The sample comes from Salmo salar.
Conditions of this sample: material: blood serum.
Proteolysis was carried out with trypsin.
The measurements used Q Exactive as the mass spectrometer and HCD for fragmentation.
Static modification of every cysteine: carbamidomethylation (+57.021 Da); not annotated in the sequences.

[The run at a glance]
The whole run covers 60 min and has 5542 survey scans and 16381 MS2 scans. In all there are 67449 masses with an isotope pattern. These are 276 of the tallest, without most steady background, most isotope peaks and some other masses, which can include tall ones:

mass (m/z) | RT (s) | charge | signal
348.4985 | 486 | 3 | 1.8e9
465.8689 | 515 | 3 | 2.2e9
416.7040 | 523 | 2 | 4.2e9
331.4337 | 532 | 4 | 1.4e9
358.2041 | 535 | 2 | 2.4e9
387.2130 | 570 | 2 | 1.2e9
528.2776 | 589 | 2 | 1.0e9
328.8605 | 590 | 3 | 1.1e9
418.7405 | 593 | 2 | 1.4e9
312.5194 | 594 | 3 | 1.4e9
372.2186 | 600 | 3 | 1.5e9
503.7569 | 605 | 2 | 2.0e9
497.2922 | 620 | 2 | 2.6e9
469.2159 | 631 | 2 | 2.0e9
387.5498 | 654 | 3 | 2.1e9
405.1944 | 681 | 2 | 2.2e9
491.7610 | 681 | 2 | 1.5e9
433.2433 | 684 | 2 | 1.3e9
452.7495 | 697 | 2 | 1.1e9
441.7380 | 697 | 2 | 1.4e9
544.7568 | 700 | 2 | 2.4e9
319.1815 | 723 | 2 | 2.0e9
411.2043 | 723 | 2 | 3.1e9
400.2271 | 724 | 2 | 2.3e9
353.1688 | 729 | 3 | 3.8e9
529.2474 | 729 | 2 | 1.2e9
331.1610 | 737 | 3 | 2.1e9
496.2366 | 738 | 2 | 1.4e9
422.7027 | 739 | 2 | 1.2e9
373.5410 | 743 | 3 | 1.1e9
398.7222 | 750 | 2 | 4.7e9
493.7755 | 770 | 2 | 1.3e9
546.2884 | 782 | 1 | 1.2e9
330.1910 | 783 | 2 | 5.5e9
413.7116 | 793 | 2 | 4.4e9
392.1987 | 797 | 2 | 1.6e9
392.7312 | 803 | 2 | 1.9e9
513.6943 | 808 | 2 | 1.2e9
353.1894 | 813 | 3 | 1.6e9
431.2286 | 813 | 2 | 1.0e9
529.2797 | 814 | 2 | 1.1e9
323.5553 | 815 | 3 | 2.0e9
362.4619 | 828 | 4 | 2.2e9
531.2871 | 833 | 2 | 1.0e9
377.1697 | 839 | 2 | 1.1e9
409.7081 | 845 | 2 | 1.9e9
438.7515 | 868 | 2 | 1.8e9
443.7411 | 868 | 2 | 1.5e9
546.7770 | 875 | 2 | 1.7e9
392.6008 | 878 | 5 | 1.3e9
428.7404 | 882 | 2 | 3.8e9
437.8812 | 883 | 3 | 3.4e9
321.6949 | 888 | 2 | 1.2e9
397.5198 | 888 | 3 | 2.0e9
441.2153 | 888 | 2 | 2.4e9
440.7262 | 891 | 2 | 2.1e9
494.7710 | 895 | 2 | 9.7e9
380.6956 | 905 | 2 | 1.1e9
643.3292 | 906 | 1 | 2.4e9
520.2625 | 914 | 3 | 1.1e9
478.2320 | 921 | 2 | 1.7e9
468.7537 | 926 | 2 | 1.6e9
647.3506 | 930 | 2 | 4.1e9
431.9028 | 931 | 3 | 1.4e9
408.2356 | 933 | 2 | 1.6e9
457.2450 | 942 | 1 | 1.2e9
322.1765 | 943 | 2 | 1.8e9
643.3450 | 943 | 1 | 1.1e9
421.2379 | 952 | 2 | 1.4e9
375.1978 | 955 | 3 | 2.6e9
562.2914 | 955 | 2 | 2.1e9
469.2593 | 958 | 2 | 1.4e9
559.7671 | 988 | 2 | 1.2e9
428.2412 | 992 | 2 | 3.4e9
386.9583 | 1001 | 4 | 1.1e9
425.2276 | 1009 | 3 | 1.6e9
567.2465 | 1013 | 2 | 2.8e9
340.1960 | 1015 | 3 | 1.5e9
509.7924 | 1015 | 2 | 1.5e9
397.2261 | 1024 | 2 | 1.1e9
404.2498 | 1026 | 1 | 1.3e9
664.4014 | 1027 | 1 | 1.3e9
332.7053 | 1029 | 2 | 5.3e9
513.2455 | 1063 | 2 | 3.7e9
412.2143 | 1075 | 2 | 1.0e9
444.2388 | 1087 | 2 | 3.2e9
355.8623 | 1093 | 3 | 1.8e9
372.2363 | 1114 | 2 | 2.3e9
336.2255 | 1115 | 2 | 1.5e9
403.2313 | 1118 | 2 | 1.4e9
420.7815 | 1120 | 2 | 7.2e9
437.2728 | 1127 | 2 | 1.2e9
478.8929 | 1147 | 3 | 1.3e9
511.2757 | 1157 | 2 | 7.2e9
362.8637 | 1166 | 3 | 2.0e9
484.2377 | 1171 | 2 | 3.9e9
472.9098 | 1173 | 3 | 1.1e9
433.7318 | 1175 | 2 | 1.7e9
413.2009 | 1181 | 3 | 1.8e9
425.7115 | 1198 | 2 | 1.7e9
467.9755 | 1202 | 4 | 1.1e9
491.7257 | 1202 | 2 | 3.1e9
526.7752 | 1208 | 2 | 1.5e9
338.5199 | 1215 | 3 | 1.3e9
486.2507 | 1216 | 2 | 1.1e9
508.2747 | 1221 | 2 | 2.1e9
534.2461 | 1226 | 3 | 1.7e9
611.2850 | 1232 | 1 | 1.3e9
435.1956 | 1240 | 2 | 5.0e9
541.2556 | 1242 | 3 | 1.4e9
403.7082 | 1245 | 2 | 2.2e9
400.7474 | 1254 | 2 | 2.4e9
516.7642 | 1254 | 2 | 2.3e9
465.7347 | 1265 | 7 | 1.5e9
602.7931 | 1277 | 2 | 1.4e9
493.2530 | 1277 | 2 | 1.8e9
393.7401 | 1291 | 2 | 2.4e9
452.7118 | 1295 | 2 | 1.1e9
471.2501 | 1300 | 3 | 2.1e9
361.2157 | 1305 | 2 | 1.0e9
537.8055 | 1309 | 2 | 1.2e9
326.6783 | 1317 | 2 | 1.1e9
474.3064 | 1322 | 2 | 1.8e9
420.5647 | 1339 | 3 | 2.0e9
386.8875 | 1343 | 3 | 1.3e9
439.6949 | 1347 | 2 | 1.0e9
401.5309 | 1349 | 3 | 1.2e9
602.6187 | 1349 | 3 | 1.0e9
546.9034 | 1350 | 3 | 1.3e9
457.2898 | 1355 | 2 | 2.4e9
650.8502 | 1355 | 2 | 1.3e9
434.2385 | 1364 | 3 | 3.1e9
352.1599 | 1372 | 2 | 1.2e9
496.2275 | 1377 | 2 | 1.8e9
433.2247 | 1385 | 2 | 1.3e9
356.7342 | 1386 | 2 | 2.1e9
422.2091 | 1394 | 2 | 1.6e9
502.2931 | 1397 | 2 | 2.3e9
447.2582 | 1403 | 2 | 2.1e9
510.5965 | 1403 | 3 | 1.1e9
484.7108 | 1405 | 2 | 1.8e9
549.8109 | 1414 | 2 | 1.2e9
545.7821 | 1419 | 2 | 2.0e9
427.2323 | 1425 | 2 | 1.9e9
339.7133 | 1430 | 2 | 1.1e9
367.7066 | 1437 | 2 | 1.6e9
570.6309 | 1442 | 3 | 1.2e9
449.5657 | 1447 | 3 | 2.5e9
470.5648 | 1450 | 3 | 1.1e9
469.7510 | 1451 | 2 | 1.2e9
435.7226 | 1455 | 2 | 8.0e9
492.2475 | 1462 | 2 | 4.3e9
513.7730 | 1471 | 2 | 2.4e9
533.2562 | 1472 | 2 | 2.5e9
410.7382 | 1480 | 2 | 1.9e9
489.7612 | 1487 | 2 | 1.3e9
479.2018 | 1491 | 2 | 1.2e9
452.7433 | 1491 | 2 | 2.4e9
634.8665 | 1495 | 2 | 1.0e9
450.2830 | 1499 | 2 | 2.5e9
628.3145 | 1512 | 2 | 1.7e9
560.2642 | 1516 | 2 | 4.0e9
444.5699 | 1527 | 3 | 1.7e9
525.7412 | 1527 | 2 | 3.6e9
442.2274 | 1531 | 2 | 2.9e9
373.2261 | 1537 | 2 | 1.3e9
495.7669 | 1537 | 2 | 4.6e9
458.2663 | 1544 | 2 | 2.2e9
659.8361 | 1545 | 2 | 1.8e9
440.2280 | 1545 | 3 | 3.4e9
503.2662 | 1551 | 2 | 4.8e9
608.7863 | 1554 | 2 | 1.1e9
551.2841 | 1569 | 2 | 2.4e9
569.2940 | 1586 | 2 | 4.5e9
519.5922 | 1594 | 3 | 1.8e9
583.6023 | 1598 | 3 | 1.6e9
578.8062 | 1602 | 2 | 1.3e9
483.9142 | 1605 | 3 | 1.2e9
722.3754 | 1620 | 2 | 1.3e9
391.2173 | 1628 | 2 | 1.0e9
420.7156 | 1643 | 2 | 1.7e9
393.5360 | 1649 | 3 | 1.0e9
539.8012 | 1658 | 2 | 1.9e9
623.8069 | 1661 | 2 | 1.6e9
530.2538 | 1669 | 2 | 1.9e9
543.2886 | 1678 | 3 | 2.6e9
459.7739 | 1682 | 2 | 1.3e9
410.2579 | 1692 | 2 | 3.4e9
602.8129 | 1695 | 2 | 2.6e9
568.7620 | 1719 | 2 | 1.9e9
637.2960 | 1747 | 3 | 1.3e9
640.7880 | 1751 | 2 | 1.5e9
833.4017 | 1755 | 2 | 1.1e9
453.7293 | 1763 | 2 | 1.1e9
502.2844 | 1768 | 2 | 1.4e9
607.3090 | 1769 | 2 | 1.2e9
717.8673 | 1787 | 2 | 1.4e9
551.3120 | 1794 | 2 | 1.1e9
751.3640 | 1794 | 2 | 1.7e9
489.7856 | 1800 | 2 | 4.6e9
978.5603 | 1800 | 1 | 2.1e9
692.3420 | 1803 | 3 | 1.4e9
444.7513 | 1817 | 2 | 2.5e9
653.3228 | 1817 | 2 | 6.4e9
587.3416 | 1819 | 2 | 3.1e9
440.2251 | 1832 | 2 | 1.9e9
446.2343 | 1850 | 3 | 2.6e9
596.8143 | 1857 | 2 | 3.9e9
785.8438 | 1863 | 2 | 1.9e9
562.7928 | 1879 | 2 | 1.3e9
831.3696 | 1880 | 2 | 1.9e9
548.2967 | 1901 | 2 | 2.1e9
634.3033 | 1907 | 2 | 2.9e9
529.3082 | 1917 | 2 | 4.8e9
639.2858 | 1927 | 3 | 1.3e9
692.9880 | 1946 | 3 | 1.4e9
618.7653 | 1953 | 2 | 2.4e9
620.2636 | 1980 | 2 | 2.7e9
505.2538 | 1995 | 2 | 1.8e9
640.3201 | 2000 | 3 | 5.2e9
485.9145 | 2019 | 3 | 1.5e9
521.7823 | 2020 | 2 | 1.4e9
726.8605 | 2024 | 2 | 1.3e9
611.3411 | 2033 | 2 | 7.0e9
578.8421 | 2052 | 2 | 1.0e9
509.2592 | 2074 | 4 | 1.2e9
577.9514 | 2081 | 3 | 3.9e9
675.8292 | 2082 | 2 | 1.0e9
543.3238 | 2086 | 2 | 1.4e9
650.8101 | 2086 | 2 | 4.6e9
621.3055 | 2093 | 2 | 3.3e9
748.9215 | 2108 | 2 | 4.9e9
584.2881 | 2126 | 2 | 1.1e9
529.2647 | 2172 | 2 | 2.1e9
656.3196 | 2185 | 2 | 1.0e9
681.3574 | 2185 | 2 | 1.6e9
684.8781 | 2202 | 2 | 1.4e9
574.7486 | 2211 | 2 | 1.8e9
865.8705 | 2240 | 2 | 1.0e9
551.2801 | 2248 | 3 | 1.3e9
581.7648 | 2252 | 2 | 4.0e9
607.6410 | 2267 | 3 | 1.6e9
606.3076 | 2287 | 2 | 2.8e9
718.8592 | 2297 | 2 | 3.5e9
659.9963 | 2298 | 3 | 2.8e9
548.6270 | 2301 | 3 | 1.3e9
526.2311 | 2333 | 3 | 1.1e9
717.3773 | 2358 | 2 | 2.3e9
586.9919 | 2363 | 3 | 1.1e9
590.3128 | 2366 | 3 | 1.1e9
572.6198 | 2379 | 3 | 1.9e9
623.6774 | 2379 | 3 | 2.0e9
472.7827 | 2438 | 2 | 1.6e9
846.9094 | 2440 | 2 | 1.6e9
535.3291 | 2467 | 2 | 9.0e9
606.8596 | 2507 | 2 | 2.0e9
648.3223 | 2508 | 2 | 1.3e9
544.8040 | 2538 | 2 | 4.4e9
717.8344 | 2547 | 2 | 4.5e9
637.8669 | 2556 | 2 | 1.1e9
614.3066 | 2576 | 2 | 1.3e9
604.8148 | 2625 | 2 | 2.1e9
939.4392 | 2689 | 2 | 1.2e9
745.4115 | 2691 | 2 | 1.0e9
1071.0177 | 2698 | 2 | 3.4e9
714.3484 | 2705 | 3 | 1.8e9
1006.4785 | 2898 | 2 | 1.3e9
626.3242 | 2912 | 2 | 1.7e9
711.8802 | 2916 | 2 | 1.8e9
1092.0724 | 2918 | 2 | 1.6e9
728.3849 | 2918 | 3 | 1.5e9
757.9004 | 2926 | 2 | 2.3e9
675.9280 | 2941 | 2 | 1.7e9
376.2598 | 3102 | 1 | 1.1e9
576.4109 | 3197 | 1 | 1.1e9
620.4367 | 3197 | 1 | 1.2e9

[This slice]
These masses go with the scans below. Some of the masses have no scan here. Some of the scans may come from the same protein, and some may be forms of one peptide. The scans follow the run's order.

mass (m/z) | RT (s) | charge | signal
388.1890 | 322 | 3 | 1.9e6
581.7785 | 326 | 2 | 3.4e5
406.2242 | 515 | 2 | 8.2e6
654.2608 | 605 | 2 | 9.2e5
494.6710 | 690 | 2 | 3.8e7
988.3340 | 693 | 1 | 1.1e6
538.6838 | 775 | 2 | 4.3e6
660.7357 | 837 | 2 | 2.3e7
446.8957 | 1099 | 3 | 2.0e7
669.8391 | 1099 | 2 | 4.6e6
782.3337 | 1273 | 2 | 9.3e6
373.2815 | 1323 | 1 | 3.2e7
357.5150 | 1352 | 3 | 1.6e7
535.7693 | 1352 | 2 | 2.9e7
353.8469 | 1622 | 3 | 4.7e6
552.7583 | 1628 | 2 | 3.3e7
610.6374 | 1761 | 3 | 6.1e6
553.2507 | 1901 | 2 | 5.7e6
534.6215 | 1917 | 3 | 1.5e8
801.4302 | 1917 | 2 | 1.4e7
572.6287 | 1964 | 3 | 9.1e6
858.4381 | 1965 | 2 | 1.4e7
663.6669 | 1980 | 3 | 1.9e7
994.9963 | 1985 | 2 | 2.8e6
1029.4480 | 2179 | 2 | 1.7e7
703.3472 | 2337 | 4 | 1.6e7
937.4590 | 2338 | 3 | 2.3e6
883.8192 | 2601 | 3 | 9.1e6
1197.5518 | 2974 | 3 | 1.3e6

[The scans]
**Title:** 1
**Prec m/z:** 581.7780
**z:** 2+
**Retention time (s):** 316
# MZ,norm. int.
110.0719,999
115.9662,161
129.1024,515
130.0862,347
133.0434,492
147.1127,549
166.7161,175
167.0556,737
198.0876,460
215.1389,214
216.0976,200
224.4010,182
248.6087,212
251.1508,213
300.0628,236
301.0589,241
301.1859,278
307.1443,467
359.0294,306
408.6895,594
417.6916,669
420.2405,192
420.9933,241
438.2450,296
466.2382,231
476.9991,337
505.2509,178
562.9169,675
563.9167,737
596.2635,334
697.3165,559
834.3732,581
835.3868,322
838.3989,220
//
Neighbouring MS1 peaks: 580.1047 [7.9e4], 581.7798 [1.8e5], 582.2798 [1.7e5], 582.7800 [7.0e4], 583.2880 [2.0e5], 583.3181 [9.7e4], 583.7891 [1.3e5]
Plausible peptides: {"ASGLHTSTTCK": "99%"}
Source protein: C3/C5 convertase (LOC106569366, A0A1S3LZP4)
Labelled peaks: 110.0719 [imm H], 129.1024 [y1-18], 130.0862 [y1-17], 133.0434 [imm C(cam)], 147.1127 [y1], 198.0876 [b3-18], 216.0976 [b3], 251.1508 [internal-LH], 307.1443 [y2], 408.6895 [y7-18^2], 417.6916 [y7^2], 438.2450 [a5], 466.2382 [b5], 596.2635 [y5], 697.3165 [y6], 834.3732 [y7], 838.3989 [b9-18]

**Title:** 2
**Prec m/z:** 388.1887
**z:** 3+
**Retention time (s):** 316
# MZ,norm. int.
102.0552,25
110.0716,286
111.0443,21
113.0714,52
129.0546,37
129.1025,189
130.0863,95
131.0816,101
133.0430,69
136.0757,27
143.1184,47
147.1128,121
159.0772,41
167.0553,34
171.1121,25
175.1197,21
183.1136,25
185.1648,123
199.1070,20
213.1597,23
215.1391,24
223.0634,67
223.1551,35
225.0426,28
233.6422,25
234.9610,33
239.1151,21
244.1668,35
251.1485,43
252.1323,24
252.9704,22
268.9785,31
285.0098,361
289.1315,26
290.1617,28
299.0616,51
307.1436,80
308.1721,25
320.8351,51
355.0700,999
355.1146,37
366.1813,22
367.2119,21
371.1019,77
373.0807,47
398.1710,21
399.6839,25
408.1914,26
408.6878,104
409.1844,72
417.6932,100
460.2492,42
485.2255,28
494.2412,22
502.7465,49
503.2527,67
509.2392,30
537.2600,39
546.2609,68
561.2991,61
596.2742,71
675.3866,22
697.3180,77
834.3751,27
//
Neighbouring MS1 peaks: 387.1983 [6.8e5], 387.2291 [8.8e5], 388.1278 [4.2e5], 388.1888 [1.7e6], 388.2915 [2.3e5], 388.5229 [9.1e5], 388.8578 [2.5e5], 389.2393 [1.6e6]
Same neutral mass as scan 1, at another charge and at about the same time. Shared peaks include that scan's y1, y2, y5, y6, y7 and y7^2.
Plausible peptides: {"ASGLHTSTTCK": "99%"}
Source protein: C3/C5 convertase (LOC106569366, A0A1S3LZP4)
Labelled peaks: 110.0716 [imm H], 129.1025 [y1-18], 130.0863 [y1-17], 131.0816 [a2], 133.0430 [imm C(cam)], 147.1128 [y1], 159.0772 [b2], 289.1315 [y2-18], 307.1436 [y2], 308.1721 [internal-GLH], 408.1914 [y3], 408.6878 [y7-18^2], 417.6932 [y7^2], 502.7465 [y9^2], 509.2392 [y4], 537.2600 [y10-18^2], 546.2609 [y10^2], 596.2742 [y5], 697.3180 [y6], 834.3751 [y7]

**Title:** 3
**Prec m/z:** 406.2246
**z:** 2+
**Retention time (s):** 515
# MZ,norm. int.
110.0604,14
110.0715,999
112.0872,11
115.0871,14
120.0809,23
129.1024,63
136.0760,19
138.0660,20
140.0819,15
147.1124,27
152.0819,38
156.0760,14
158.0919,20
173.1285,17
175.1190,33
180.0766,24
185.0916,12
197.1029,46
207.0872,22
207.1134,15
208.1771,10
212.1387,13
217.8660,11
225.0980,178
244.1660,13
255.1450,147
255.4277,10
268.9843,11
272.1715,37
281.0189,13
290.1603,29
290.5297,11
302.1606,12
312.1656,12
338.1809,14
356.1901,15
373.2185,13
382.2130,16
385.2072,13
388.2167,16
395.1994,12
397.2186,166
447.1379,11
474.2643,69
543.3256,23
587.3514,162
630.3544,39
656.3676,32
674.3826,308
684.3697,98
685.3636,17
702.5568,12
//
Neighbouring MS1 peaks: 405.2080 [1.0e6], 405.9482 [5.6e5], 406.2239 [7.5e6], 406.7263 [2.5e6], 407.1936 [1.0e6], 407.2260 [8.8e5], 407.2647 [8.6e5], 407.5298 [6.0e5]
Plausible peptides: {"HSLTTPR": "99%"}
Source protein: Vitamin K-dependent protein S (pros1, A0ABM3D9X1)
Labelled peaks: 110.0715 [imm H], 112.0872 [imm R-17], 158.0919 [y1-17], 175.1190 [y1], 197.1029 [a2], 207.0872 [b2-18], 225.0980 [b2], 255.1450 [y2-17], 272.1715 [y2], 338.1809 [b3], 356.1901 [y3-17], 373.2185 [y3], 397.2186 [prec-18^2], 474.2643 [y4], 587.3514 [y5], 656.3676 [y6-18], 674.3826 [y6]

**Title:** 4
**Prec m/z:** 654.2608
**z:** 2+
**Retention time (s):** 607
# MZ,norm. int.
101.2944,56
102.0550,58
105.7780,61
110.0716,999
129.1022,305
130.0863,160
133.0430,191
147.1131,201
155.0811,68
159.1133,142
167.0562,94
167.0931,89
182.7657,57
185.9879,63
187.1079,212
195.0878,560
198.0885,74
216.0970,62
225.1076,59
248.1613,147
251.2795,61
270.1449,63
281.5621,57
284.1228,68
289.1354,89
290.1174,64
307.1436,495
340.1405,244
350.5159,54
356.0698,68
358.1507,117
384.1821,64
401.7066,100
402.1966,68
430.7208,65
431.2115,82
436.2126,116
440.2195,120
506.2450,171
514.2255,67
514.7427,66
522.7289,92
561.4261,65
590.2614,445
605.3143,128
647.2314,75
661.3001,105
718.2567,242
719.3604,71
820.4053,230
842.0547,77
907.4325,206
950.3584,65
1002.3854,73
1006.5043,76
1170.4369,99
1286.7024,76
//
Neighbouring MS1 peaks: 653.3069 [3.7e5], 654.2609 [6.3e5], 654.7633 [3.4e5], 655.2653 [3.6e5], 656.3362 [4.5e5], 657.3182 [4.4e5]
Plausible peptides: {"HGYCEAPGECK": "99%"}
Source protein: Delta-like protein (LOC106580764, A0A1S3NQZ3)
Labelled peaks: 102.0550 [imm E], 110.0716 [imm H], 129.1022 [y1-18], 130.0863 [y1-17], 133.0430 [imm C(cam)], 147.1131 [y1], 155.0811 [internal-PG], 167.0931 [a2], 195.0878 [b2], 284.1228 [internal-PGE], 289.1354 [y2-18], 290.1174 [y2-17], 307.1436 [y2], 340.1405 [b3-18], 358.1507 [b3], 590.2614 [y5], 647.2314 [b5], 661.3001 [y6], 718.2567 [b6], 950.3584 [y8]

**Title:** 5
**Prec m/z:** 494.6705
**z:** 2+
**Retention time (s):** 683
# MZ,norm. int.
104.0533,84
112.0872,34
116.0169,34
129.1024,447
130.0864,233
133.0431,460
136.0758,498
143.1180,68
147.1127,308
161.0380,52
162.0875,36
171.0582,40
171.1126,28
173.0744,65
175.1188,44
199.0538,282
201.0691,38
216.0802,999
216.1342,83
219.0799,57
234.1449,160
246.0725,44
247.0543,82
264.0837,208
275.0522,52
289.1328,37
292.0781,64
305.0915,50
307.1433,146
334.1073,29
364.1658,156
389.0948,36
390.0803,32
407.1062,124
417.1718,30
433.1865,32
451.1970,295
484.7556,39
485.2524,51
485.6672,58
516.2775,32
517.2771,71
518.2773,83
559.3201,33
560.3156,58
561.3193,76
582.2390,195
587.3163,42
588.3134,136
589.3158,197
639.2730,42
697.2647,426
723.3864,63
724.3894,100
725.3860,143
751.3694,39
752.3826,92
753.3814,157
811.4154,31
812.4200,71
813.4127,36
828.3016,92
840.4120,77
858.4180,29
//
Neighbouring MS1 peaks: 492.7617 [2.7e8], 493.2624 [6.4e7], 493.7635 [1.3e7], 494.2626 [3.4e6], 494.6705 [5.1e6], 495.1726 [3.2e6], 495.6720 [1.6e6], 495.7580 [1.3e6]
Plausible peptides: {"CMDMSGCK": "99%"}
Source protein: CD59 glycoprotein (ly97.3, A0A1S3QTX5)
Labelled peaks: 104.0533 [imm M], 129.1024 [y1-18], 130.0864 [y1-17], 133.0431 [a1], 147.1127 [y1], 264.0837 [a2], 289.1328 [y2-18], 292.0781 [b2], 305.0915 [internal-SGC], 307.1433 [y2], 334.1073 [internal-DMS], 364.1658 [y3], 389.0948 [b3-18], 407.1062 [b3], 433.1865 [y4-18], 451.1970 [y4], 485.6672 [prec-18^2], 582.2390 [y5], 697.2647 [y6], 828.3016 [y7]

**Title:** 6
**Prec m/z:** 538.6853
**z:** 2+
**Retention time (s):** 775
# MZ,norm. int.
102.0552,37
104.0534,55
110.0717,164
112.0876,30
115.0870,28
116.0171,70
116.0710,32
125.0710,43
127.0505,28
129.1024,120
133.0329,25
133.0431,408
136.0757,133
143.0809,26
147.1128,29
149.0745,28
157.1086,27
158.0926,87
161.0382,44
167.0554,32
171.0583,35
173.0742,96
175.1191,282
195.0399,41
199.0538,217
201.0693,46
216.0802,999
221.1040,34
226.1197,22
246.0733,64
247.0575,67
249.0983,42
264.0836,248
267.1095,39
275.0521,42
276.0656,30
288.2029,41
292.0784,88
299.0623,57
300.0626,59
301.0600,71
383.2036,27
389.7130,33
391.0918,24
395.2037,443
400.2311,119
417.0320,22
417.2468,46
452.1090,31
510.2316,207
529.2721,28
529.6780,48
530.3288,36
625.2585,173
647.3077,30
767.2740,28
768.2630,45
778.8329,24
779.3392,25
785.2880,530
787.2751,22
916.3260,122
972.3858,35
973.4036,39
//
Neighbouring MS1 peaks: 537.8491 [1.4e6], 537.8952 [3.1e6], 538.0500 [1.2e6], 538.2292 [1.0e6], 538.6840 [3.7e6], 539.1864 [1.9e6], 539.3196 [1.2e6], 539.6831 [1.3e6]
Plausible peptides: {"CMCDDGYR": "99%"}
Source protein: Vitamin K-dependent protein S (pros1, A0ABM3D9X1)
Labelled peaks: 104.0534 [imm M], 112.0876 [imm R-17], 133.0431 [a1], 136.0757 [imm Y], 157.1086 [y1-18], 158.0926 [y1-17], 175.1191 [y1], 264.0836 [a2], 276.0656 [internal-CD], 292.0784 [b2], 391.0918 [internal-CDD], 395.2037 [y3], 452.1090 [b3], 510.2316 [y4], 529.6780 [prec-18^2], 625.2585 [y5], 767.2740 [y6-18], 768.2630 [y6-17], 785.2880 [y6], 916.3260 [y7]

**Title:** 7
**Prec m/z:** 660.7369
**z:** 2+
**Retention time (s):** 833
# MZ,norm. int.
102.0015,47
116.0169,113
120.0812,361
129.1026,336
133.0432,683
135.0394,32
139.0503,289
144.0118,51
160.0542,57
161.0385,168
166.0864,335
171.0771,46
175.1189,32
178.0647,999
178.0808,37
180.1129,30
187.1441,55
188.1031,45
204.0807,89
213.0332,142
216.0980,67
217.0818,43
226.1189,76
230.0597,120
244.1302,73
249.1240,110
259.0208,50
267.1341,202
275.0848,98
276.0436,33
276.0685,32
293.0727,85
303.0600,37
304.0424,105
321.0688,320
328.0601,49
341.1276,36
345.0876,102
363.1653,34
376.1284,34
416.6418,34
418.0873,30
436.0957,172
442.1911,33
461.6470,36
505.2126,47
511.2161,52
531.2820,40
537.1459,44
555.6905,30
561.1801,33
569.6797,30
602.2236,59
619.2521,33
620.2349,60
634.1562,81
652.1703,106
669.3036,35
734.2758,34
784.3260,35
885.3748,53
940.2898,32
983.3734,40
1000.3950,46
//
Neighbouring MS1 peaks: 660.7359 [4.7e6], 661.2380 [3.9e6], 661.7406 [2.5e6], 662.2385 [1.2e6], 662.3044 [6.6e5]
Plausible peptides: {"CCDTDKCNTF": "99%"}
Source protein: CD59 glycoprotein (ly97.3, A0A1S3QTX5)
Labelled peaks: 120.0812 [imm F], 133.0432 [a1], 166.0864 [y1], 188.1031 [internal-NT-28], 216.0980 [internal-NT], 217.0818 [internal-DT], 244.1302 [internal-DK], 249.1240 [y2-18], 267.1341 [y2], 293.0727 [a2], 303.0600 [b2-18], 321.0688 [b2], 363.1653 [y3-18], 376.1284 [internal-CNT], 418.0873 [b3-18], 436.0957 [b3], 461.6470 [b7-18^2], 537.1459 [b4], 569.6797 [b9-17^2], 634.1562 [b5-18], 652.1703 [b5], 669.3036 [y5], 784.3260 [y6], 885.3748 [y7], 940.2898 [b7], 983.3734 [y8-17], 1000.3950 [y8]

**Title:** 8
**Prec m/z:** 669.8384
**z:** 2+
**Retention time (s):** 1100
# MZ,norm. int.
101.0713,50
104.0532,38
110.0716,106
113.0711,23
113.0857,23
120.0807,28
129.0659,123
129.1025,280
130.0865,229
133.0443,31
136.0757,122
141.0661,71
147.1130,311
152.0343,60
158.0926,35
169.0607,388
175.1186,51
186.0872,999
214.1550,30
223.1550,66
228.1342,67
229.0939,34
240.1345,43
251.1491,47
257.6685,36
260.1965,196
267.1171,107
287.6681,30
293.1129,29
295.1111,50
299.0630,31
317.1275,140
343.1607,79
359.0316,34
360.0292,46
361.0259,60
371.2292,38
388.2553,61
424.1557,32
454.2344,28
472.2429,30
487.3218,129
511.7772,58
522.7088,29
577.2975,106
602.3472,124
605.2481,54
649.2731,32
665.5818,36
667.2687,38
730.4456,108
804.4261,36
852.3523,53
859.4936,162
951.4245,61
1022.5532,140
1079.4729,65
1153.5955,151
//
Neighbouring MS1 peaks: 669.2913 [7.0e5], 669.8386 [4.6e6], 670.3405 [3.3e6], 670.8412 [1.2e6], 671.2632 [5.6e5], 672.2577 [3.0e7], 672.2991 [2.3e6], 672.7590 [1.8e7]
Plausible peptides: {"GQMYEKDVQIK": "99%"}
Source protein: C3/C5 convertase (LOC106569366, A0A1S3LZP4)
Labelled peaks: 101.0713 [imm Q], 104.0532 [imm M], 129.1025 [y1-18], 130.0865 [y1-17], 136.0757 [imm Y], 147.1130 [y1], 158.0926 [a2], 169.0607 [b2-17], 186.0872 [b2], 228.1342 [internal-VQ], 260.1965 [y2], 267.1171 [internal-MY-28], 293.1129 [internal-YE], 295.1111 [internal-MY], 317.1275 [b3], 343.1607 [internal-DVQ], 371.2292 [y3-17], 388.2553 [y3], 424.1557 [internal-MYE], 472.2429 [internal-EKDV], 487.3218 [y4], 511.7772 [y8^2], 577.2975 [y9^2], 602.3472 [y5], 730.4456 [y6], 852.3523 [b7], 859.4936 [y7], 951.4245 [b8], 1022.5532 [y8], 1079.4729 [b9], 1153.5955 [y9]

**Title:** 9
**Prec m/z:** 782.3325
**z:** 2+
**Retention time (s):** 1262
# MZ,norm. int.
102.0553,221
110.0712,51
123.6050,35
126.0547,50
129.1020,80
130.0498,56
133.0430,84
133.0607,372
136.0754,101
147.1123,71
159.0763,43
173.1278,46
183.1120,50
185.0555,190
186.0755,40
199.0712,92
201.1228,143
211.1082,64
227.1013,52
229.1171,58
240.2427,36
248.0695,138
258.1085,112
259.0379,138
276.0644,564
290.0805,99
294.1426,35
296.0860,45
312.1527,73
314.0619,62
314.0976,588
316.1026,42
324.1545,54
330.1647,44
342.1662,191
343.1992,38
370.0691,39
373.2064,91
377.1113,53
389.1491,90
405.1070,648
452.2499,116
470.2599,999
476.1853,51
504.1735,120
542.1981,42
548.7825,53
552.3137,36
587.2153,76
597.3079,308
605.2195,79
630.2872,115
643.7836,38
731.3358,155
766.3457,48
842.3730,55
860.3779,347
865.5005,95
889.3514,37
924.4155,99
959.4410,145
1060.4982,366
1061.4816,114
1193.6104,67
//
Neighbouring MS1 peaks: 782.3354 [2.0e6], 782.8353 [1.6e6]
Plausible peptides: {"DCEVTVETCPPEK": "99%"}
Source protein: CD59 glycoprotein (ly97.3, A0A1S3QTX5)
Labelled peaks: 102.0553 [imm E], 129.1020 [y1-18], 133.0430 [imm C(cam)], 147.1123 [y1], 173.1278 [internal-VT-28], 183.1120 [internal-VT-18], 201.1228 [internal-VT], 211.1082 [internal-EV-18], 227.1013 [internal-PE], 229.1171 [internal-EV], 248.0695 [a2], 276.0644 [b2], 290.0805 [internal-CE], 312.1527 [internal-EVT-18], 324.1545 [internal-PPE], 330.1647 [internal-EVT], 373.2064 [y3], 377.1113 [a3], 389.1491 [internal-CEV], 405.1070 [b3], 452.2499 [y4-18], 470.2599 [y4], 504.1735 [b4], 587.2153 [b5-18], 605.2195 [b5], 630.2872 [y5], 731.3358 [y6], 842.3730 [y7-18], 860.3779 [y7], 959.4410 [y8], 1060.4982 [y9]

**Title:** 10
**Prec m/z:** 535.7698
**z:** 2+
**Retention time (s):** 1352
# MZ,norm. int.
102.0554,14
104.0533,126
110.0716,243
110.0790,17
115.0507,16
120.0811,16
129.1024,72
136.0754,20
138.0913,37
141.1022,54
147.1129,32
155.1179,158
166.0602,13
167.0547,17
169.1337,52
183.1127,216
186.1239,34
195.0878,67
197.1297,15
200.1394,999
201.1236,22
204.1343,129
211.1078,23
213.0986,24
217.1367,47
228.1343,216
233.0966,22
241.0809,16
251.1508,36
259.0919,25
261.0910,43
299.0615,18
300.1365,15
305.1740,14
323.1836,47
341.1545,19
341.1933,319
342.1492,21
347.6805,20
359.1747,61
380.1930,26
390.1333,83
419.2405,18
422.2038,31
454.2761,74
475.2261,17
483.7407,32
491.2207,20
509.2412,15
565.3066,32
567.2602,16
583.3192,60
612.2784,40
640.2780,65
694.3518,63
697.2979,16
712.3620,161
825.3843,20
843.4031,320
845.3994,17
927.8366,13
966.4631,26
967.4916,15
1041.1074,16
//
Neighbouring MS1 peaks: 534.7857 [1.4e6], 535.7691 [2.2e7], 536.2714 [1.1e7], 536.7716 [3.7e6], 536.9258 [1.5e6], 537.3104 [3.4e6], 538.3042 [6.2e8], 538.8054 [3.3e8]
Plausible peptides: {"NLMEEIHGK": "99%"}
Source protein: C3/C5 convertase (LOC106569366, A0A1S3LZP4)
Labelled peaks: 102.0554 [imm E], 104.0533 [imm M], 110.0716 [imm H], 129.1024 [y1-18], 147.1129 [y1], 186.1239 [y2-18], 195.0878 [internal-HG], 200.1394 [a2], 204.1343 [y2], 211.1078 [b2-17], 228.1343 [b2], 233.0966 [internal-ME-28], 241.0809 [internal-EE-18], 251.1508 [internal-IH], 259.0919 [internal-EE], 261.0910 [internal-ME], 323.1836 [y3-18], 341.1933 [y3], 342.1492 [b3-17], 347.6805 [y6-18^2], 359.1747 [b3], 380.1930 [internal-EIH], 390.1333 [internal-MEE], 422.2038 [y7^2], 454.2761 [y4], 565.3066 [y5-18], 583.3192 [y5], 694.3518 [y6-18], 712.3620 [y6], 825.3843 [y7-18], 843.4031 [y7]

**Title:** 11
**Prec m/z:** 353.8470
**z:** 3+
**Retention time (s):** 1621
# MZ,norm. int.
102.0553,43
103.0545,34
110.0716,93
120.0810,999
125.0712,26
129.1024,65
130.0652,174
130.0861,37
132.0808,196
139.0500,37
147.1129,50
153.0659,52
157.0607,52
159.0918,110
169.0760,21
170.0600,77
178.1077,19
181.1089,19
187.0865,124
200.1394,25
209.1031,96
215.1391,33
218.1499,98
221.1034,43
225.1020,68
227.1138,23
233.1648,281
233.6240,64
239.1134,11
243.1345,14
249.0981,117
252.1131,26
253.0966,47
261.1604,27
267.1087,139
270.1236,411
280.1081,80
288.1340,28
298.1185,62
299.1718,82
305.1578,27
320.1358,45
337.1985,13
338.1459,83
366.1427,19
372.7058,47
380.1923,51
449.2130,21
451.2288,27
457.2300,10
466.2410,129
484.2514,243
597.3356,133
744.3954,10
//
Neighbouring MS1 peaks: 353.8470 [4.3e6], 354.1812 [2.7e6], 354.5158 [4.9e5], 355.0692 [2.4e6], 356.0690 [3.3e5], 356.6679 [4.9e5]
Plausible peptides: {"EWFIEHAK": "99%"}
Source protein: Glucose-6-phosphate isomerase (LOC106587569, A0A1S3PV75)
Labelled peaks: 102.0553 [a1], 110.0716 [imm H], 120.0810 [imm F], 129.1024 [y1-18], 130.0861 [y1-17], 147.1129 [y1], 159.0918 [imm W], 178.1077 [y3^2], 181.1089 [internal-HA-28], 200.1394 [y2-18], 209.1031 [internal-HA], 215.1391 [internal-IE-28], 218.1499 [y2], 233.1648 [internal-FI-28], 233.6240 [y4-18^2], 239.1134 [internal-EH-28], 243.1345 [internal-IE], 249.0981 [internal-EH-18], 261.1604 [internal-FI], 267.1087 [internal-EH], 288.1340 [a2], 298.1185 [b2-18], 299.1718 [y5^2], 320.1358 [internal-EHA-18], 337.1985 [y3-18], 338.1459 [internal-EHA], 372.7058 [y6^2], 380.1923 [internal-IEH], 451.2288 [internal-IEHA], 457.2300 [y7-17^2], 466.2410 [y4-18], 484.2514 [y4], 597.3356 [y5]

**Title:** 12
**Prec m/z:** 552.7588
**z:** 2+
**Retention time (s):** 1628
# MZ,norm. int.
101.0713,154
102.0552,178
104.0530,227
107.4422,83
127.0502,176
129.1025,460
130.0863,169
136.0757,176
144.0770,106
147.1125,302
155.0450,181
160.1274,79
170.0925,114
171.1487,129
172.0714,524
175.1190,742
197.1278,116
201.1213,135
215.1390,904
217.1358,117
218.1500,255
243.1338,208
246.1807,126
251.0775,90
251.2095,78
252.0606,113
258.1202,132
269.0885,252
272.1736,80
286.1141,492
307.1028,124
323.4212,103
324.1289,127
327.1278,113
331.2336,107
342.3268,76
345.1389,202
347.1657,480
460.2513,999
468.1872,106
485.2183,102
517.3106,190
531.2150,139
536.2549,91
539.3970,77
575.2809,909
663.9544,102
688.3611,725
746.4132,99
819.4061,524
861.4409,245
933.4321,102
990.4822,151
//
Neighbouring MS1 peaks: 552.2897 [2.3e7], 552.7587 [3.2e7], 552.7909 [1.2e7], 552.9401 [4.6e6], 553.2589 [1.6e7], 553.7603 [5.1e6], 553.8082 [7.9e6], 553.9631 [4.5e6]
Plausible peptides: {"NGNMLDIGDR": "99%"}
Source protein: C3/C5 convertase (LOC106569366, A0A1S3LZP4)
Labelled peaks: 104.0530 [imm M], 144.0770 [a2], 155.0450 [b2-17], 172.0714 [b2], 175.1190 [y1], 258.1202 [a3], 269.0885 [b3-17], 286.1141 [b3], 347.1657 [y3], 460.2513 [y4], 575.2809 [y5], 688.3611 [y6], 819.4061 [y7], 933.4321 [y8], 990.4822 [y9]

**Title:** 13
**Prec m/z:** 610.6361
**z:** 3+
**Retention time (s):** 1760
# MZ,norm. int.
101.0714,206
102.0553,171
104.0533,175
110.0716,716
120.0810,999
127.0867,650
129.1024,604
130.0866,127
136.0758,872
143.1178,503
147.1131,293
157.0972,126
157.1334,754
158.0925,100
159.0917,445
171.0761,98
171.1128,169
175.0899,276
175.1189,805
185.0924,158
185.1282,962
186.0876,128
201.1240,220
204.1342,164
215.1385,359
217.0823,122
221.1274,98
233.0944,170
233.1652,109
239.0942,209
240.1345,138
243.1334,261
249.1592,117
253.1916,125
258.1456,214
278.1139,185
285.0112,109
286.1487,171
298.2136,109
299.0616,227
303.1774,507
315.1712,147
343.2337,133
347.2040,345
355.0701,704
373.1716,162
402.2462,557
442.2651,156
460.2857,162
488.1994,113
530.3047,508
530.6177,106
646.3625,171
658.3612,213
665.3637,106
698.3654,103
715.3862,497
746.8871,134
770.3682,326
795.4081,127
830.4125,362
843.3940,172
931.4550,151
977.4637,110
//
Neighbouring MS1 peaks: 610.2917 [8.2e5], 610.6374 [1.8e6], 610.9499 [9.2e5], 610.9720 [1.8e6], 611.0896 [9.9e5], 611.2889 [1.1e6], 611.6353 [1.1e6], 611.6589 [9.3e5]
Plausible peptides: {"LAISGLDDNTDGQQVQR": "99%"}
Source protein: C3/C5 convertase (LOC106569366, A0A1S3LZP4)
Labelled peaks: 101.0714 [imm Q], 157.1334 [a2], 158.0925 [y1-17], 175.1189 [y1], 185.1282 [b2], 240.1345 [internal-ISG-18], 258.1456 [internal-ISG], 286.1487 [y2-17], 298.2136 [b3], 303.1774 [y2], 373.1716 [internal-SGLD], 402.2462 [y3], 442.2651 [b5], 530.3047 [y4], 658.3612 [y5], 715.3862 [y6], 830.4125 [y7], 931.4550 [y8]

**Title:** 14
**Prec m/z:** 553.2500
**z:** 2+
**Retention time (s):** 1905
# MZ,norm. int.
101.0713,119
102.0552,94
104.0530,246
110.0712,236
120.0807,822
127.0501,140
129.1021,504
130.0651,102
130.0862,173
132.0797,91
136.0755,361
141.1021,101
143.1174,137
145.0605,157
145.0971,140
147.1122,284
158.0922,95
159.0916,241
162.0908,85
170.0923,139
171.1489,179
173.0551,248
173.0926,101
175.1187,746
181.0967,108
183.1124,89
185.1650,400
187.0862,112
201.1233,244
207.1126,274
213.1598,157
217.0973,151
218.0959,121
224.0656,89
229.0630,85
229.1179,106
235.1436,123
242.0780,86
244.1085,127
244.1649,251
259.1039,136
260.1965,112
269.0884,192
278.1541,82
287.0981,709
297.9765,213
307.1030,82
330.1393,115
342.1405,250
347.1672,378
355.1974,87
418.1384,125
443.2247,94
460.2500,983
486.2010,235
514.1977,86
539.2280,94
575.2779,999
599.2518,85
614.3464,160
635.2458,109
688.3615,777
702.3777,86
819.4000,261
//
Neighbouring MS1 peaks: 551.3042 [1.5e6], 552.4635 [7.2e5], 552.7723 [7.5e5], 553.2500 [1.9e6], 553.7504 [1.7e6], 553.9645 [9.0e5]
Compared with scan 12, this peptide measures about 0.98 Da heavier. The peaks in common include that scan's y1, y3, y4, y5, y6 and y7. Shifted by that mass: that scan's b2 to 173.0551, b3 to 287.0981.
Plausible peptides: {"N(deam)GNMLDIGDR": "98%"}
Source protein: C3/C5 convertase (LOC106569366, A0A1S3LZP4)
Labelled peaks: 104.0530 [imm M], 145.0605 [a2], 158.0922 [y1-17], 173.0551 [b2], 175.1187 [y1], 201.1233 [internal-LD-28], 229.1179 [internal-LD], 259.1039 [a3], 269.0884 [b3-18], 287.0981 [b3], 330.1393 [y3-17], 347.1672 [y3], 418.1384 [b4], 443.2247 [y4-17], 460.2500 [y4], 514.1977 [b5-17], 575.2779 [y5], 688.3615 [y6], 819.4000 [y7]

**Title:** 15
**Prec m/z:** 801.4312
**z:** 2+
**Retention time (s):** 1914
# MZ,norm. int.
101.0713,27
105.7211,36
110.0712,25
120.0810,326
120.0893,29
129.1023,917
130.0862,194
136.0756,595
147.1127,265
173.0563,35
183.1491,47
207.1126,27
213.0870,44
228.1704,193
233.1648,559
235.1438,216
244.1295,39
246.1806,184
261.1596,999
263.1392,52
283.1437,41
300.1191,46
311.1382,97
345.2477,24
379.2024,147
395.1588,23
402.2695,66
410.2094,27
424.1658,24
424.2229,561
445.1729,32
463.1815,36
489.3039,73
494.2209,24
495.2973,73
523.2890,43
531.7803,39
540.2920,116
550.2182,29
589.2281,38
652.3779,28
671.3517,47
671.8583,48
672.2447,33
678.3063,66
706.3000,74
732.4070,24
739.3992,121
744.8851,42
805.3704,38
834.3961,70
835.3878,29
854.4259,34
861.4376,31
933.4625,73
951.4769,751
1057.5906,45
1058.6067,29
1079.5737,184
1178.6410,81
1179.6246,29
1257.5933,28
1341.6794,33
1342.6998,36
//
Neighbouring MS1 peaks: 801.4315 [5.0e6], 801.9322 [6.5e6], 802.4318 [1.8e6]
Plausible peptides: {"LFYVKPDSYSGVVK": "99%"}
Source protein: Leukocyte cell-derived chemotaxin-2 isoform X1 (LOC106604583, A0A1S3RSY3)
Labelled peaks: 120.0810 [imm F], 129.1023 [y1-18], 130.0862 [y1-17], 136.0756 [imm Y], 147.1127 [y1], 213.0870 [internal-PD], 228.1704 [y2-18], 233.1648 [a2], 235.1438 [internal-YV-28], 244.1295 [internal-SGV], 246.1806 [y2], 261.1596 [b2], 263.1392 [internal-YV], 283.1437 [internal-FY-28], 300.1191 [internal-PDS], 311.1382 [internal-FY], 345.2477 [y3], 395.1588 [internal-SYSG], 402.2695 [y4], 410.2094 [internal-FYV], 424.2229 [b3], 463.1815 [internal-PDSY], 489.3039 [y5], 495.2973 [a4], 523.2890 [b4], 531.7803 [y10-17^2], 540.2920 [y10^2], 550.2182 [internal-PDSYS], 671.3517 [y12^2], 671.8583 [y12^2 isotope], 739.3992 [y7], 744.8851 [y13^2], 854.4259 [y8], 933.4625 [b8-17], 951.4769 [y9], 1079.5737 [y10], 1178.6410 [y11]

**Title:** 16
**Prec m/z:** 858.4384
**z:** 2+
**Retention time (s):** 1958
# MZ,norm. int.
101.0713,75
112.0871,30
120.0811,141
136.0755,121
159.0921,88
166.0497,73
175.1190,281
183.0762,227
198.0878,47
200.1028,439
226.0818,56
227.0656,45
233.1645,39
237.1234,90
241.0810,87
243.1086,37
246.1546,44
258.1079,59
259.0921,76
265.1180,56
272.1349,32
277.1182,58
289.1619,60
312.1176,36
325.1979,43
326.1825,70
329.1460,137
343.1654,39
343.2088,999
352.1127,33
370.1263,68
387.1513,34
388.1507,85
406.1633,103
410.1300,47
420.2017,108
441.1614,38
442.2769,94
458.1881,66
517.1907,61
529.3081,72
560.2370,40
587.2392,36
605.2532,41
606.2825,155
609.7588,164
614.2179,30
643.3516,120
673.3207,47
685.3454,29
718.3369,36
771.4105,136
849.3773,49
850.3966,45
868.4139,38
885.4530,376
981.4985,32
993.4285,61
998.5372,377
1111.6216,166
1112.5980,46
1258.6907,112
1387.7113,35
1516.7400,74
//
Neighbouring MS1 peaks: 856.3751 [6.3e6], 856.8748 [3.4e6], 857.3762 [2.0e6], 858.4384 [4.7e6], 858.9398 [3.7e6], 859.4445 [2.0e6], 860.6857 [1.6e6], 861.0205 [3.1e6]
Plausible peptides: {"AQEEFLLNQNSVPAR": "99%"}
Source protein: C3/C5 convertase (LOC106569366, A0A1S3LZP4)
Labelled peaks: 101.0713 [imm Q], 112.0871 [imm R-17], 120.0811 [imm F], 175.1190 [y1], 183.0762 [b2-17], 200.1028 [b2], 241.0810 [internal-EE-18], 243.1086 [internal-NQ], 246.1546 [y2], 258.1079 [internal-QE], 259.0921 [internal-EE], 277.1182 [internal-EF], 312.1176 [b3-17], 325.1979 [y3-18], 326.1825 [y3-17], 329.1460 [b3], 343.2088 [y3], 387.1513 [internal-QEE], 388.1507 [internal-EEF-18], 406.1633 [internal-EEF], 441.1614 [b4-17], 442.2769 [y4], 458.1881 [b4], 529.3081 [y5], 605.2532 [b5], 643.3516 [y6], 718.3369 [b6], 771.4105 [y7], 885.4530 [y8], 998.5372 [y9], 1111.6216 [y10], 1258.6907 [y11]

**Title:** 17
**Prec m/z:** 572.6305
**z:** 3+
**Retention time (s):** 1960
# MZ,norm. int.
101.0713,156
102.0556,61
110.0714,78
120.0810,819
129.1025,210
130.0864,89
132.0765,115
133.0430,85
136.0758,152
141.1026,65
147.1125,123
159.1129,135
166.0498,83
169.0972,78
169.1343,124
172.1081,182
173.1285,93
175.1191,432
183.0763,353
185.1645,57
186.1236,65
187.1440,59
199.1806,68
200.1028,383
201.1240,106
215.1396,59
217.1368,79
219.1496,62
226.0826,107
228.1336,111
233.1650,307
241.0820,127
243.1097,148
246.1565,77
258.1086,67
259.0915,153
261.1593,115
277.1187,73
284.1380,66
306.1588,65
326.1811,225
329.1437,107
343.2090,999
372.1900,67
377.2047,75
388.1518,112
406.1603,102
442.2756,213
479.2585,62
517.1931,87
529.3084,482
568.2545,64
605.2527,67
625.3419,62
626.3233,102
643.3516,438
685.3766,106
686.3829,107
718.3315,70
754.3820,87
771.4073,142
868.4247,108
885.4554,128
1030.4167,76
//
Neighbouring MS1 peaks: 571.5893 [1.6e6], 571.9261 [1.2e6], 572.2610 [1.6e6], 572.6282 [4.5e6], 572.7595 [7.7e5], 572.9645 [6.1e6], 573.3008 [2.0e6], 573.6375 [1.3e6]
Same neutral mass as scan 16, at another charge and at about the same time. Recurring here: scan 16's y1, y2, y3, y4, y5, y6, y7 and y8.
Plausible peptides: {"AQEEFLLNQNSVPAR": "99%"}
Source protein: C3/C5 convertase (LOC106569366, A0A1S3LZP4)
Labelled peaks: 101.0713 [imm Q], 102.0556 [imm E], 120.0810 [imm F], 141.1026 [internal-PA-28], 169.0972 [internal-PA], 172.1081 [y3^2], 175.1191 [y1], 183.0763 [b2-17], 200.1028 [b2], 228.1336 [internal-LN], 233.1650 [internal-FL-28], 241.0820 [internal-EE-18], 243.1097 [internal-NQ], 246.1565 [y2], 258.1086 [internal-QE], 259.0915 [internal-EE], 261.1593 [internal-FL], 277.1187 [internal-EF], 326.1811 [y3-17], 329.1437 [b3], 343.2090 [y3], 377.2047 [y7-18^2], 388.1518 [internal-EEF-18], 406.1603 [internal-EEF], 442.2756 [y4], 529.3084 [y5], 605.2527 [b5], 625.3419 [y6-18], 626.3233 [y6-17], 643.3516 [y6], 685.3766 [y12-18^2], 718.3315 [b6], 754.3820 [y7-17], 771.4073 [y7], 868.4247 [y8-17], 885.4554 [y8]

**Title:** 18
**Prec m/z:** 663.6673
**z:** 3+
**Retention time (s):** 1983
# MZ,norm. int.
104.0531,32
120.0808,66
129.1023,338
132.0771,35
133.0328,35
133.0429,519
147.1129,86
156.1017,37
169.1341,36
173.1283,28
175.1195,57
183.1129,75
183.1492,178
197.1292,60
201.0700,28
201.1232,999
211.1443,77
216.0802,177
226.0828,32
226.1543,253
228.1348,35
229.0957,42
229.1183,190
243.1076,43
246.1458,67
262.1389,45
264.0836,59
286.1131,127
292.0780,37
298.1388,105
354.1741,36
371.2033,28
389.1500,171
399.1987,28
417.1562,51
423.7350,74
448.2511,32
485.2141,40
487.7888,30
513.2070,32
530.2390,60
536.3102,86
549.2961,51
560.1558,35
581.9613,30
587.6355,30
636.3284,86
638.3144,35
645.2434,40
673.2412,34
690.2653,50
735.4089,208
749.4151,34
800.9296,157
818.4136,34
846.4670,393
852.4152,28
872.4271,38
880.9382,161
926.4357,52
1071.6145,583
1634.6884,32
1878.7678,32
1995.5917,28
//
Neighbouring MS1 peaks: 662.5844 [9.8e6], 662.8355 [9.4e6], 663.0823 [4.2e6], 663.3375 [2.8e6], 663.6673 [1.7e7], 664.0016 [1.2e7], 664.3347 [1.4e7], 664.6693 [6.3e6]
Plausible peptides: {"DLCMGNNIPKPLSTATTR": "99%"}
Source protein: C3/C5 convertase (LOC106569366, A0A1S3LZP4)
Labelled peaks: 104.0531 [imm M], 133.0429 [imm C(cam)], 175.1195 [y1], 183.1492 [internal-IP-28], 201.1232 [a2], 211.1443 [internal-IP], 226.1543 [internal-PK], 228.1348 [internal-NI], 229.1183 [b2], 264.0836 [internal-CM-28], 286.1131 [internal-GNN], 292.0780 [internal-CM], 389.1500 [b3], 399.1987 [internal-GNNI], 417.1562 [internal-MGNN], 423.7350 [y8^2], 448.2511 [y4], 487.7888 [y9^2], 536.3102 [y10^2], 549.2961 [y5], 636.3284 [y6], 673.2412 [b6-18], 735.4089 [y14^2], 749.4151 [y7], 800.9296 [y15^2], 846.4670 [y8], 872.4271 [y16-17^2], 880.9382 [y16^2], 1071.6145 [y10]

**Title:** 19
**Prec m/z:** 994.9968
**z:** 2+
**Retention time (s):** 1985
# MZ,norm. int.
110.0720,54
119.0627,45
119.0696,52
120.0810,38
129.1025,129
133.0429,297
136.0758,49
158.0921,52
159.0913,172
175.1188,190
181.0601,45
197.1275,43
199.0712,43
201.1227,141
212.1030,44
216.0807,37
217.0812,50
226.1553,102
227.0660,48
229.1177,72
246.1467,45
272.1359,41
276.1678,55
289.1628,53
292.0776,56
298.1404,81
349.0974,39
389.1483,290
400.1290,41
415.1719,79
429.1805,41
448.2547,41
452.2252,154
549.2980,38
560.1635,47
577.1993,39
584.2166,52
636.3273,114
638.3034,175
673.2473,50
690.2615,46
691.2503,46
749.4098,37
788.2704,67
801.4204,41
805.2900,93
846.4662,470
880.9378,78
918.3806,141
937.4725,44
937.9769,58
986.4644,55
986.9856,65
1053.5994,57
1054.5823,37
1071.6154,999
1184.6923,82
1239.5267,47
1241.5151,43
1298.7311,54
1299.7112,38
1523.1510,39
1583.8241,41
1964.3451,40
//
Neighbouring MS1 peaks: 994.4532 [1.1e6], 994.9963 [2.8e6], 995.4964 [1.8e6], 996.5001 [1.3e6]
The same neutral mass as scan 18, in a different charge state and at about the same time. Shared peaks include scan 18's y1, y4, y5, y6, y7, y8, y10 and y16^2.
Plausible peptides: {"DLCMGNNIPKPLSTATTR": "99%"}
Source protein: C3/C5 convertase (LOC106569366, A0A1S3LZP4)
Labelled peaks: 133.0429 [imm C(cam)], 158.0921 [y1-17], 175.1188 [y1], 201.1227 [a2], 226.1553 [internal-PK], 229.1177 [b2], 276.1678 [y2], 292.0776 [internal-CM], 349.0974 [internal-CMG], 389.1483 [b3], 448.2547 [y4], 549.2980 [y5], 577.1993 [b5], 636.3273 [y6], 673.2473 [b6-18], 691.2503 [b6], 749.4098 [y7], 788.2704 [b7-17], 805.2900 [b7], 846.4662 [y8], 880.9378 [y16^2], 918.3806 [b8], 937.4725 [y17^2], 937.9769 [y17^2 isotope], 1053.5994 [y10-18], 1054.5823 [y10-17], 1071.6154 [y10], 1184.6923 [y11], 1298.7311 [y12], 1583.8241 [y15-17]

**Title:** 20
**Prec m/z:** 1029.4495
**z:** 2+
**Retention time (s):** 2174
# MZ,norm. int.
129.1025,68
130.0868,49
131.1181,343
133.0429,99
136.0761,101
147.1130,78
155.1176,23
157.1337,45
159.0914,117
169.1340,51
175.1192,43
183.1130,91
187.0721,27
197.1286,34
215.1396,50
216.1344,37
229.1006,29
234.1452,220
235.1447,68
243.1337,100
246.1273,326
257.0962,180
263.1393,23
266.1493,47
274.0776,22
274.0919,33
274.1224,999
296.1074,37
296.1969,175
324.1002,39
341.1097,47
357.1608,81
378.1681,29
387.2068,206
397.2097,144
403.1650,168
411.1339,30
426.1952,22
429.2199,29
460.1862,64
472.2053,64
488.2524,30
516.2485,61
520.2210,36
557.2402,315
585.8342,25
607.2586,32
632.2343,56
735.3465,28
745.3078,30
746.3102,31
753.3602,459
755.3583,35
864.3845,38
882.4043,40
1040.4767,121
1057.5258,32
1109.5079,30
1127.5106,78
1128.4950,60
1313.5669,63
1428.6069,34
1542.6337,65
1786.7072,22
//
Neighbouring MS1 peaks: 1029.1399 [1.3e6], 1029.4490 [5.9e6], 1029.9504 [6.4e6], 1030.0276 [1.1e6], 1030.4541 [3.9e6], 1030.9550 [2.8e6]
Plausible peptides: {"ICLEGGDWSGTEPVCYSK": "99%"}
Source protein: C3/C5 convertase (LOC106569366, A0A1S3LZP4)
Labelled peaks: 129.1025 [y1-18], 130.0868 [y1-17], 133.0429 [imm C(cam)], 136.0761 [imm Y], 147.1130 [y1], 159.0914 [imm W], 169.1340 [internal-PV-28], 187.0721 [internal-EG], 197.1286 [internal-PV], 215.1396 [internal-LE-28], 216.1344 [y2-18], 234.1452 [y2], 243.1337 [internal-LE], 246.1273 [a2], 274.1224 [b2], 296.1074 [internal-CY-28], 324.1002 [internal-CY], 357.1608 [internal-PVC], 387.2068 [b3], 397.2097 [y3], 403.1650 [internal-CLE], 411.1339 [internal-CYS], 460.1862 [internal-CLEG], 488.2524 [a4], 516.2485 [b4], 520.2210 [internal-PVCY], 557.2402 [y4], 607.2586 [internal-PVCYS], 735.3465 [y6-18], 753.3602 [y6], 864.3845 [y7-18], 882.4043 [y7], 1040.4767 [y9], 1127.5106 [y10], 1428.6069 [y12]

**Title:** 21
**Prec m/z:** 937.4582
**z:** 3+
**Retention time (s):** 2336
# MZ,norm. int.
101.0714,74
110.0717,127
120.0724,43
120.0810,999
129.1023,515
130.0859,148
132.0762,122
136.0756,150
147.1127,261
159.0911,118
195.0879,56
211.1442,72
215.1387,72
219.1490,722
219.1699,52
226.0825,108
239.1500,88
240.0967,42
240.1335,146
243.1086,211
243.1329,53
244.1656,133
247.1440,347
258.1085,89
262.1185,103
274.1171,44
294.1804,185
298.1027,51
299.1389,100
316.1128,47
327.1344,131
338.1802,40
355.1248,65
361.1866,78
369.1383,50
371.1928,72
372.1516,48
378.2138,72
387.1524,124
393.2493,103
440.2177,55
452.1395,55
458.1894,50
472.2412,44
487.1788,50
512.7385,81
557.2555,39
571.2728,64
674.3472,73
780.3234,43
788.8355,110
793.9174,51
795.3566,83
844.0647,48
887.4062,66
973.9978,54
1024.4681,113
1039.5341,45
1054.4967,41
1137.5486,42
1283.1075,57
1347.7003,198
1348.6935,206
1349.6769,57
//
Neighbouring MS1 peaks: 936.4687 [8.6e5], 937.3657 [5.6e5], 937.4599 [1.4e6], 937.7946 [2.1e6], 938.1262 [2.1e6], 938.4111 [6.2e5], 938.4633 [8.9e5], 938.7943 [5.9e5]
Plausible peptides: {"VFNQEDMTLEQKPIIHSEYDVFK": "99%"}
Source protein: C3/C5 convertase (LOC106569366, A0A1S3LZP4)
Labelled peaks: 101.0714 [imm Q], 110.0717 [imm H], 120.0810 [imm F], 129.1023 [y1-18], 130.0859 [y1-17], 136.0756 [imm Y], 147.1127 [y1], 211.1442 [internal-PI], 215.1387 [internal-TL], 219.1490 [a2], 240.0967 [internal-QE-18], 243.1086 [internal-NQ], 243.1329 [internal-LE], 247.1440 [b2], 258.1085 [internal-QE], 262.1185 [internal-FN], 294.1804 [y2], 338.1802 [internal-IHS], 361.1866 [b3], 371.1928 [internal-LEQ], 372.1516 [internal-NQE], 393.2493 [y3], 472.2412 [internal-TLEQ], 487.1788 [internal-NQED], 512.7385 [y8^2], 674.3472 [y11^2], 793.9174 [y13-17^2], 887.4062 [y7], 973.9978 [y16^2], 1024.4681 [y8], 1039.5341 [y17^2], 1137.5486 [y9], 1347.7003 [y11], 1348.6935 [y11 isotope]

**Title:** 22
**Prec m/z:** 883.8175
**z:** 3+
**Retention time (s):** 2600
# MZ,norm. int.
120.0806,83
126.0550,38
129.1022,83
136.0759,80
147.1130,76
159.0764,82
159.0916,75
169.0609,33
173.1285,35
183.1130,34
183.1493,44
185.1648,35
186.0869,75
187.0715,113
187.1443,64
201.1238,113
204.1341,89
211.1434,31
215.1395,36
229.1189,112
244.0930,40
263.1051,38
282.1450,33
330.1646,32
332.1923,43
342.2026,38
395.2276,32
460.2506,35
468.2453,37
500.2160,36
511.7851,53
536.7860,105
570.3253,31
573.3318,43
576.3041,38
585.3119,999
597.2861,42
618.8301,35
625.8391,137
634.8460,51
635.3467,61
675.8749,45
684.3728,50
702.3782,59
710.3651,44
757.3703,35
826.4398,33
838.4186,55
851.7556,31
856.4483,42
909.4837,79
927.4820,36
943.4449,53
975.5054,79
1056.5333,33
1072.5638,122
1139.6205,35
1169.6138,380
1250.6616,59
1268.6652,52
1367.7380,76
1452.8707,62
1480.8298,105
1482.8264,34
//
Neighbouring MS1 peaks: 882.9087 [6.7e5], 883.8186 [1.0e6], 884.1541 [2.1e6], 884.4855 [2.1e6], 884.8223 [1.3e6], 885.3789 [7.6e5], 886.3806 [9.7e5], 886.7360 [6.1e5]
Plausible peptides: none found

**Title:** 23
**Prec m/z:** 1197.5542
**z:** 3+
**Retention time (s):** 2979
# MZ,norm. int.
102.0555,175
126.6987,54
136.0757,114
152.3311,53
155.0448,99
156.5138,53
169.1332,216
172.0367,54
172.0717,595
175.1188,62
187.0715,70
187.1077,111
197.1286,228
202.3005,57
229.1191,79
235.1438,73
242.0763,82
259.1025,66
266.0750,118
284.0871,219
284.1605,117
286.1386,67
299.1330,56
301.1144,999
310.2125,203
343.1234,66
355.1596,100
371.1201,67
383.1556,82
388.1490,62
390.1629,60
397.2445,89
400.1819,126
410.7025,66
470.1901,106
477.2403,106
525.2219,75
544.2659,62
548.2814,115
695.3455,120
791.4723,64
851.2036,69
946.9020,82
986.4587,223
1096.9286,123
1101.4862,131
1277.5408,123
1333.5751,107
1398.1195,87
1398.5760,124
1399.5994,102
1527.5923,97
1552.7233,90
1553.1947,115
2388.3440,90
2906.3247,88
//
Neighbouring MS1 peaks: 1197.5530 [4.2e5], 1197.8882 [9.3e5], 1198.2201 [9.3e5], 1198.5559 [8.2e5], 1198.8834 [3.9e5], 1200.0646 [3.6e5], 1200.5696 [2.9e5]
Plausible peptides: {"NGEVSPVLLQYVVGDQTTYECHDGYAFAGSASR": "90%"}
Source protein: C3/C5 convertase (LOC106569366, A0A1S3LZP4)
Labelled peaks: 102.0555 [imm E], 136.0757 [imm Y], 155.0448 [b2-17], 169.1332 [internal-PV-28], 172.0717 [b2], 175.1188 [y1], 187.0715 [internal-GE], 187.1077 [internal-VS], 197.1286 [internal-PV], 229.1191 [internal-EV], 284.0871 [b3-17], 284.1605 [internal-VSP], 286.1386 [internal-GEV], 301.1144 [b3], 310.2125 [internal-PVL], 383.1556 [b4-17], 397.2445 [internal-SPVL], 400.1819 [b4], 470.1901 [b5-17], 477.2403 [y5], 548.2814 [y6], 695.3455 [y7], 946.9020 [y17^2], 986.4587 [y10], 1101.4862 [y11], 1277.5408 [y23^2], 1398.1195 [y25^2], 1398.5760 [y13], 1552.7233 [y28^2]

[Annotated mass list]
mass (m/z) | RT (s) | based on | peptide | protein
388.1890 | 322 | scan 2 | ASGLHTSTTCK | C3/C5 convertase (A0A1S3LZP4)
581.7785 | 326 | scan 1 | ASGLHTSTTCK | C3/C5 convertase (A0A1S3LZP4)
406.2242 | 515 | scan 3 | HSLTTPR | pros1
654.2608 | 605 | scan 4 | HGYCEAPGECK | Delta-like protein (A0A1S3NQZ3)
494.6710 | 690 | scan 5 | CMDMSGCK | ly97.3
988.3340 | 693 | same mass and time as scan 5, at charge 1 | CMDMSGCK | ly97.3
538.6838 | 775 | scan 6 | CMCDDGYR | pros1
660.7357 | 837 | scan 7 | CCDTDKCNTF | ly97.3
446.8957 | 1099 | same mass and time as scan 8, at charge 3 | GQMYEKDVQIK | C3/C5 convertase (A0A1S3LZP4)
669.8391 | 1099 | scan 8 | GQMYEKDVQIK | C3/C5 convertase (A0A1S3LZP4)
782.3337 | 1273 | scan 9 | DCEVTVETCPPEK | ly97.3
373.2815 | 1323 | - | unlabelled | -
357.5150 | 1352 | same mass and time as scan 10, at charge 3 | NLMEEIHGK | C3/C5 convertase (A0A1S3LZP4)
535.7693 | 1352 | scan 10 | NLMEEIHGK | C3/C5 convertase (A0A1S3LZP4)
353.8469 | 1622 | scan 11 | EWFIEHAK | Glucose-6-phosphate isomerase (A0A1S3PV75)
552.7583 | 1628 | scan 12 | NGNMLDIGDR | C3/C5 convertase (A0A1S3LZP4)
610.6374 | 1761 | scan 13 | LAISGLDDNTDGQQVQR | C3/C5 convertase (A0A1S3LZP4)
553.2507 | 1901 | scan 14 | N(deam)GNMLDIGDR | C3/C5 convertase (A0A1S3LZP4)
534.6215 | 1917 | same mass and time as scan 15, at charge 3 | LFYVKPDSYSGVVK | Leukocyte cell-derived chemotaxin-2 isoform X1 (A0A1S3RSY3)
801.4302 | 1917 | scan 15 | LFYVKPDSYSGVVK | Leukocyte cell-derived chemotaxin-2 isoform X1 (A0A1S3RSY3)
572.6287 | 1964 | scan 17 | AQEEFLLNQNSVPAR | C3/C5 convertase (A0A1S3LZP4)
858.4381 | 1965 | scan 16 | AQEEFLLNQNSVPAR | C3/C5 convertase (A0A1S3LZP4)
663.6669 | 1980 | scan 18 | DLCMGNNIPKPLSTATTR | C3/C5 convertase (A0A1S3LZP4)
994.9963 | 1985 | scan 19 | DLCMGNNIPKPLSTATTR | C3/C5 convertase (A0A1S3LZP4)
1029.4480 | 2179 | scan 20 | ICLEGGDWSGTEPVCYSK | C3/C5 convertase (A0A1S3LZP4)
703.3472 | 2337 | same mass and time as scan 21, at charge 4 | VFNQEDMTLEQKPIIHSEYDVFK | C3/C5 convertase (A0A1S3LZP4)
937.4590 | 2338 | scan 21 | VFNQEDMTLEQKPIIHSEYDVFK | C3/C5 convertase (A0A1S3LZP4)
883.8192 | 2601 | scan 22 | unlabelled | -
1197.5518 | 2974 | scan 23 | NGEVSPVLLQYVVGDQTTYECHDGYAFAGSASR | C3/C5 convertase (A0A1S3LZP4)

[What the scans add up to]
- Scans 1, 2, 8, 10, 12, 13, 14, 16, 17, 18, 19, 20, 21 and 23: 10 peptides of C3/C5 convertase (LOC106569366, A0A1S3LZP4). These scans cover residues 99-131, 165-174, 192-209, 230-246, 390-398, 524-546, 589-614, 621-631 and 703-720 of its 753 residues.
- Scans 3 and 6: 2 peptides of Vitamin K-dependent protein S (pros1, A0ABM3D9X1). These scans cover residues 184-191 and 673-679 of its 685 residues.
- Scans 5, 7 and 9: 3 peptides of CD59 glycoprotein (ly97.3, A0A1S3QTX5). These scans cover residues 33-45, 64-71 and 83-92 of its 92 residues.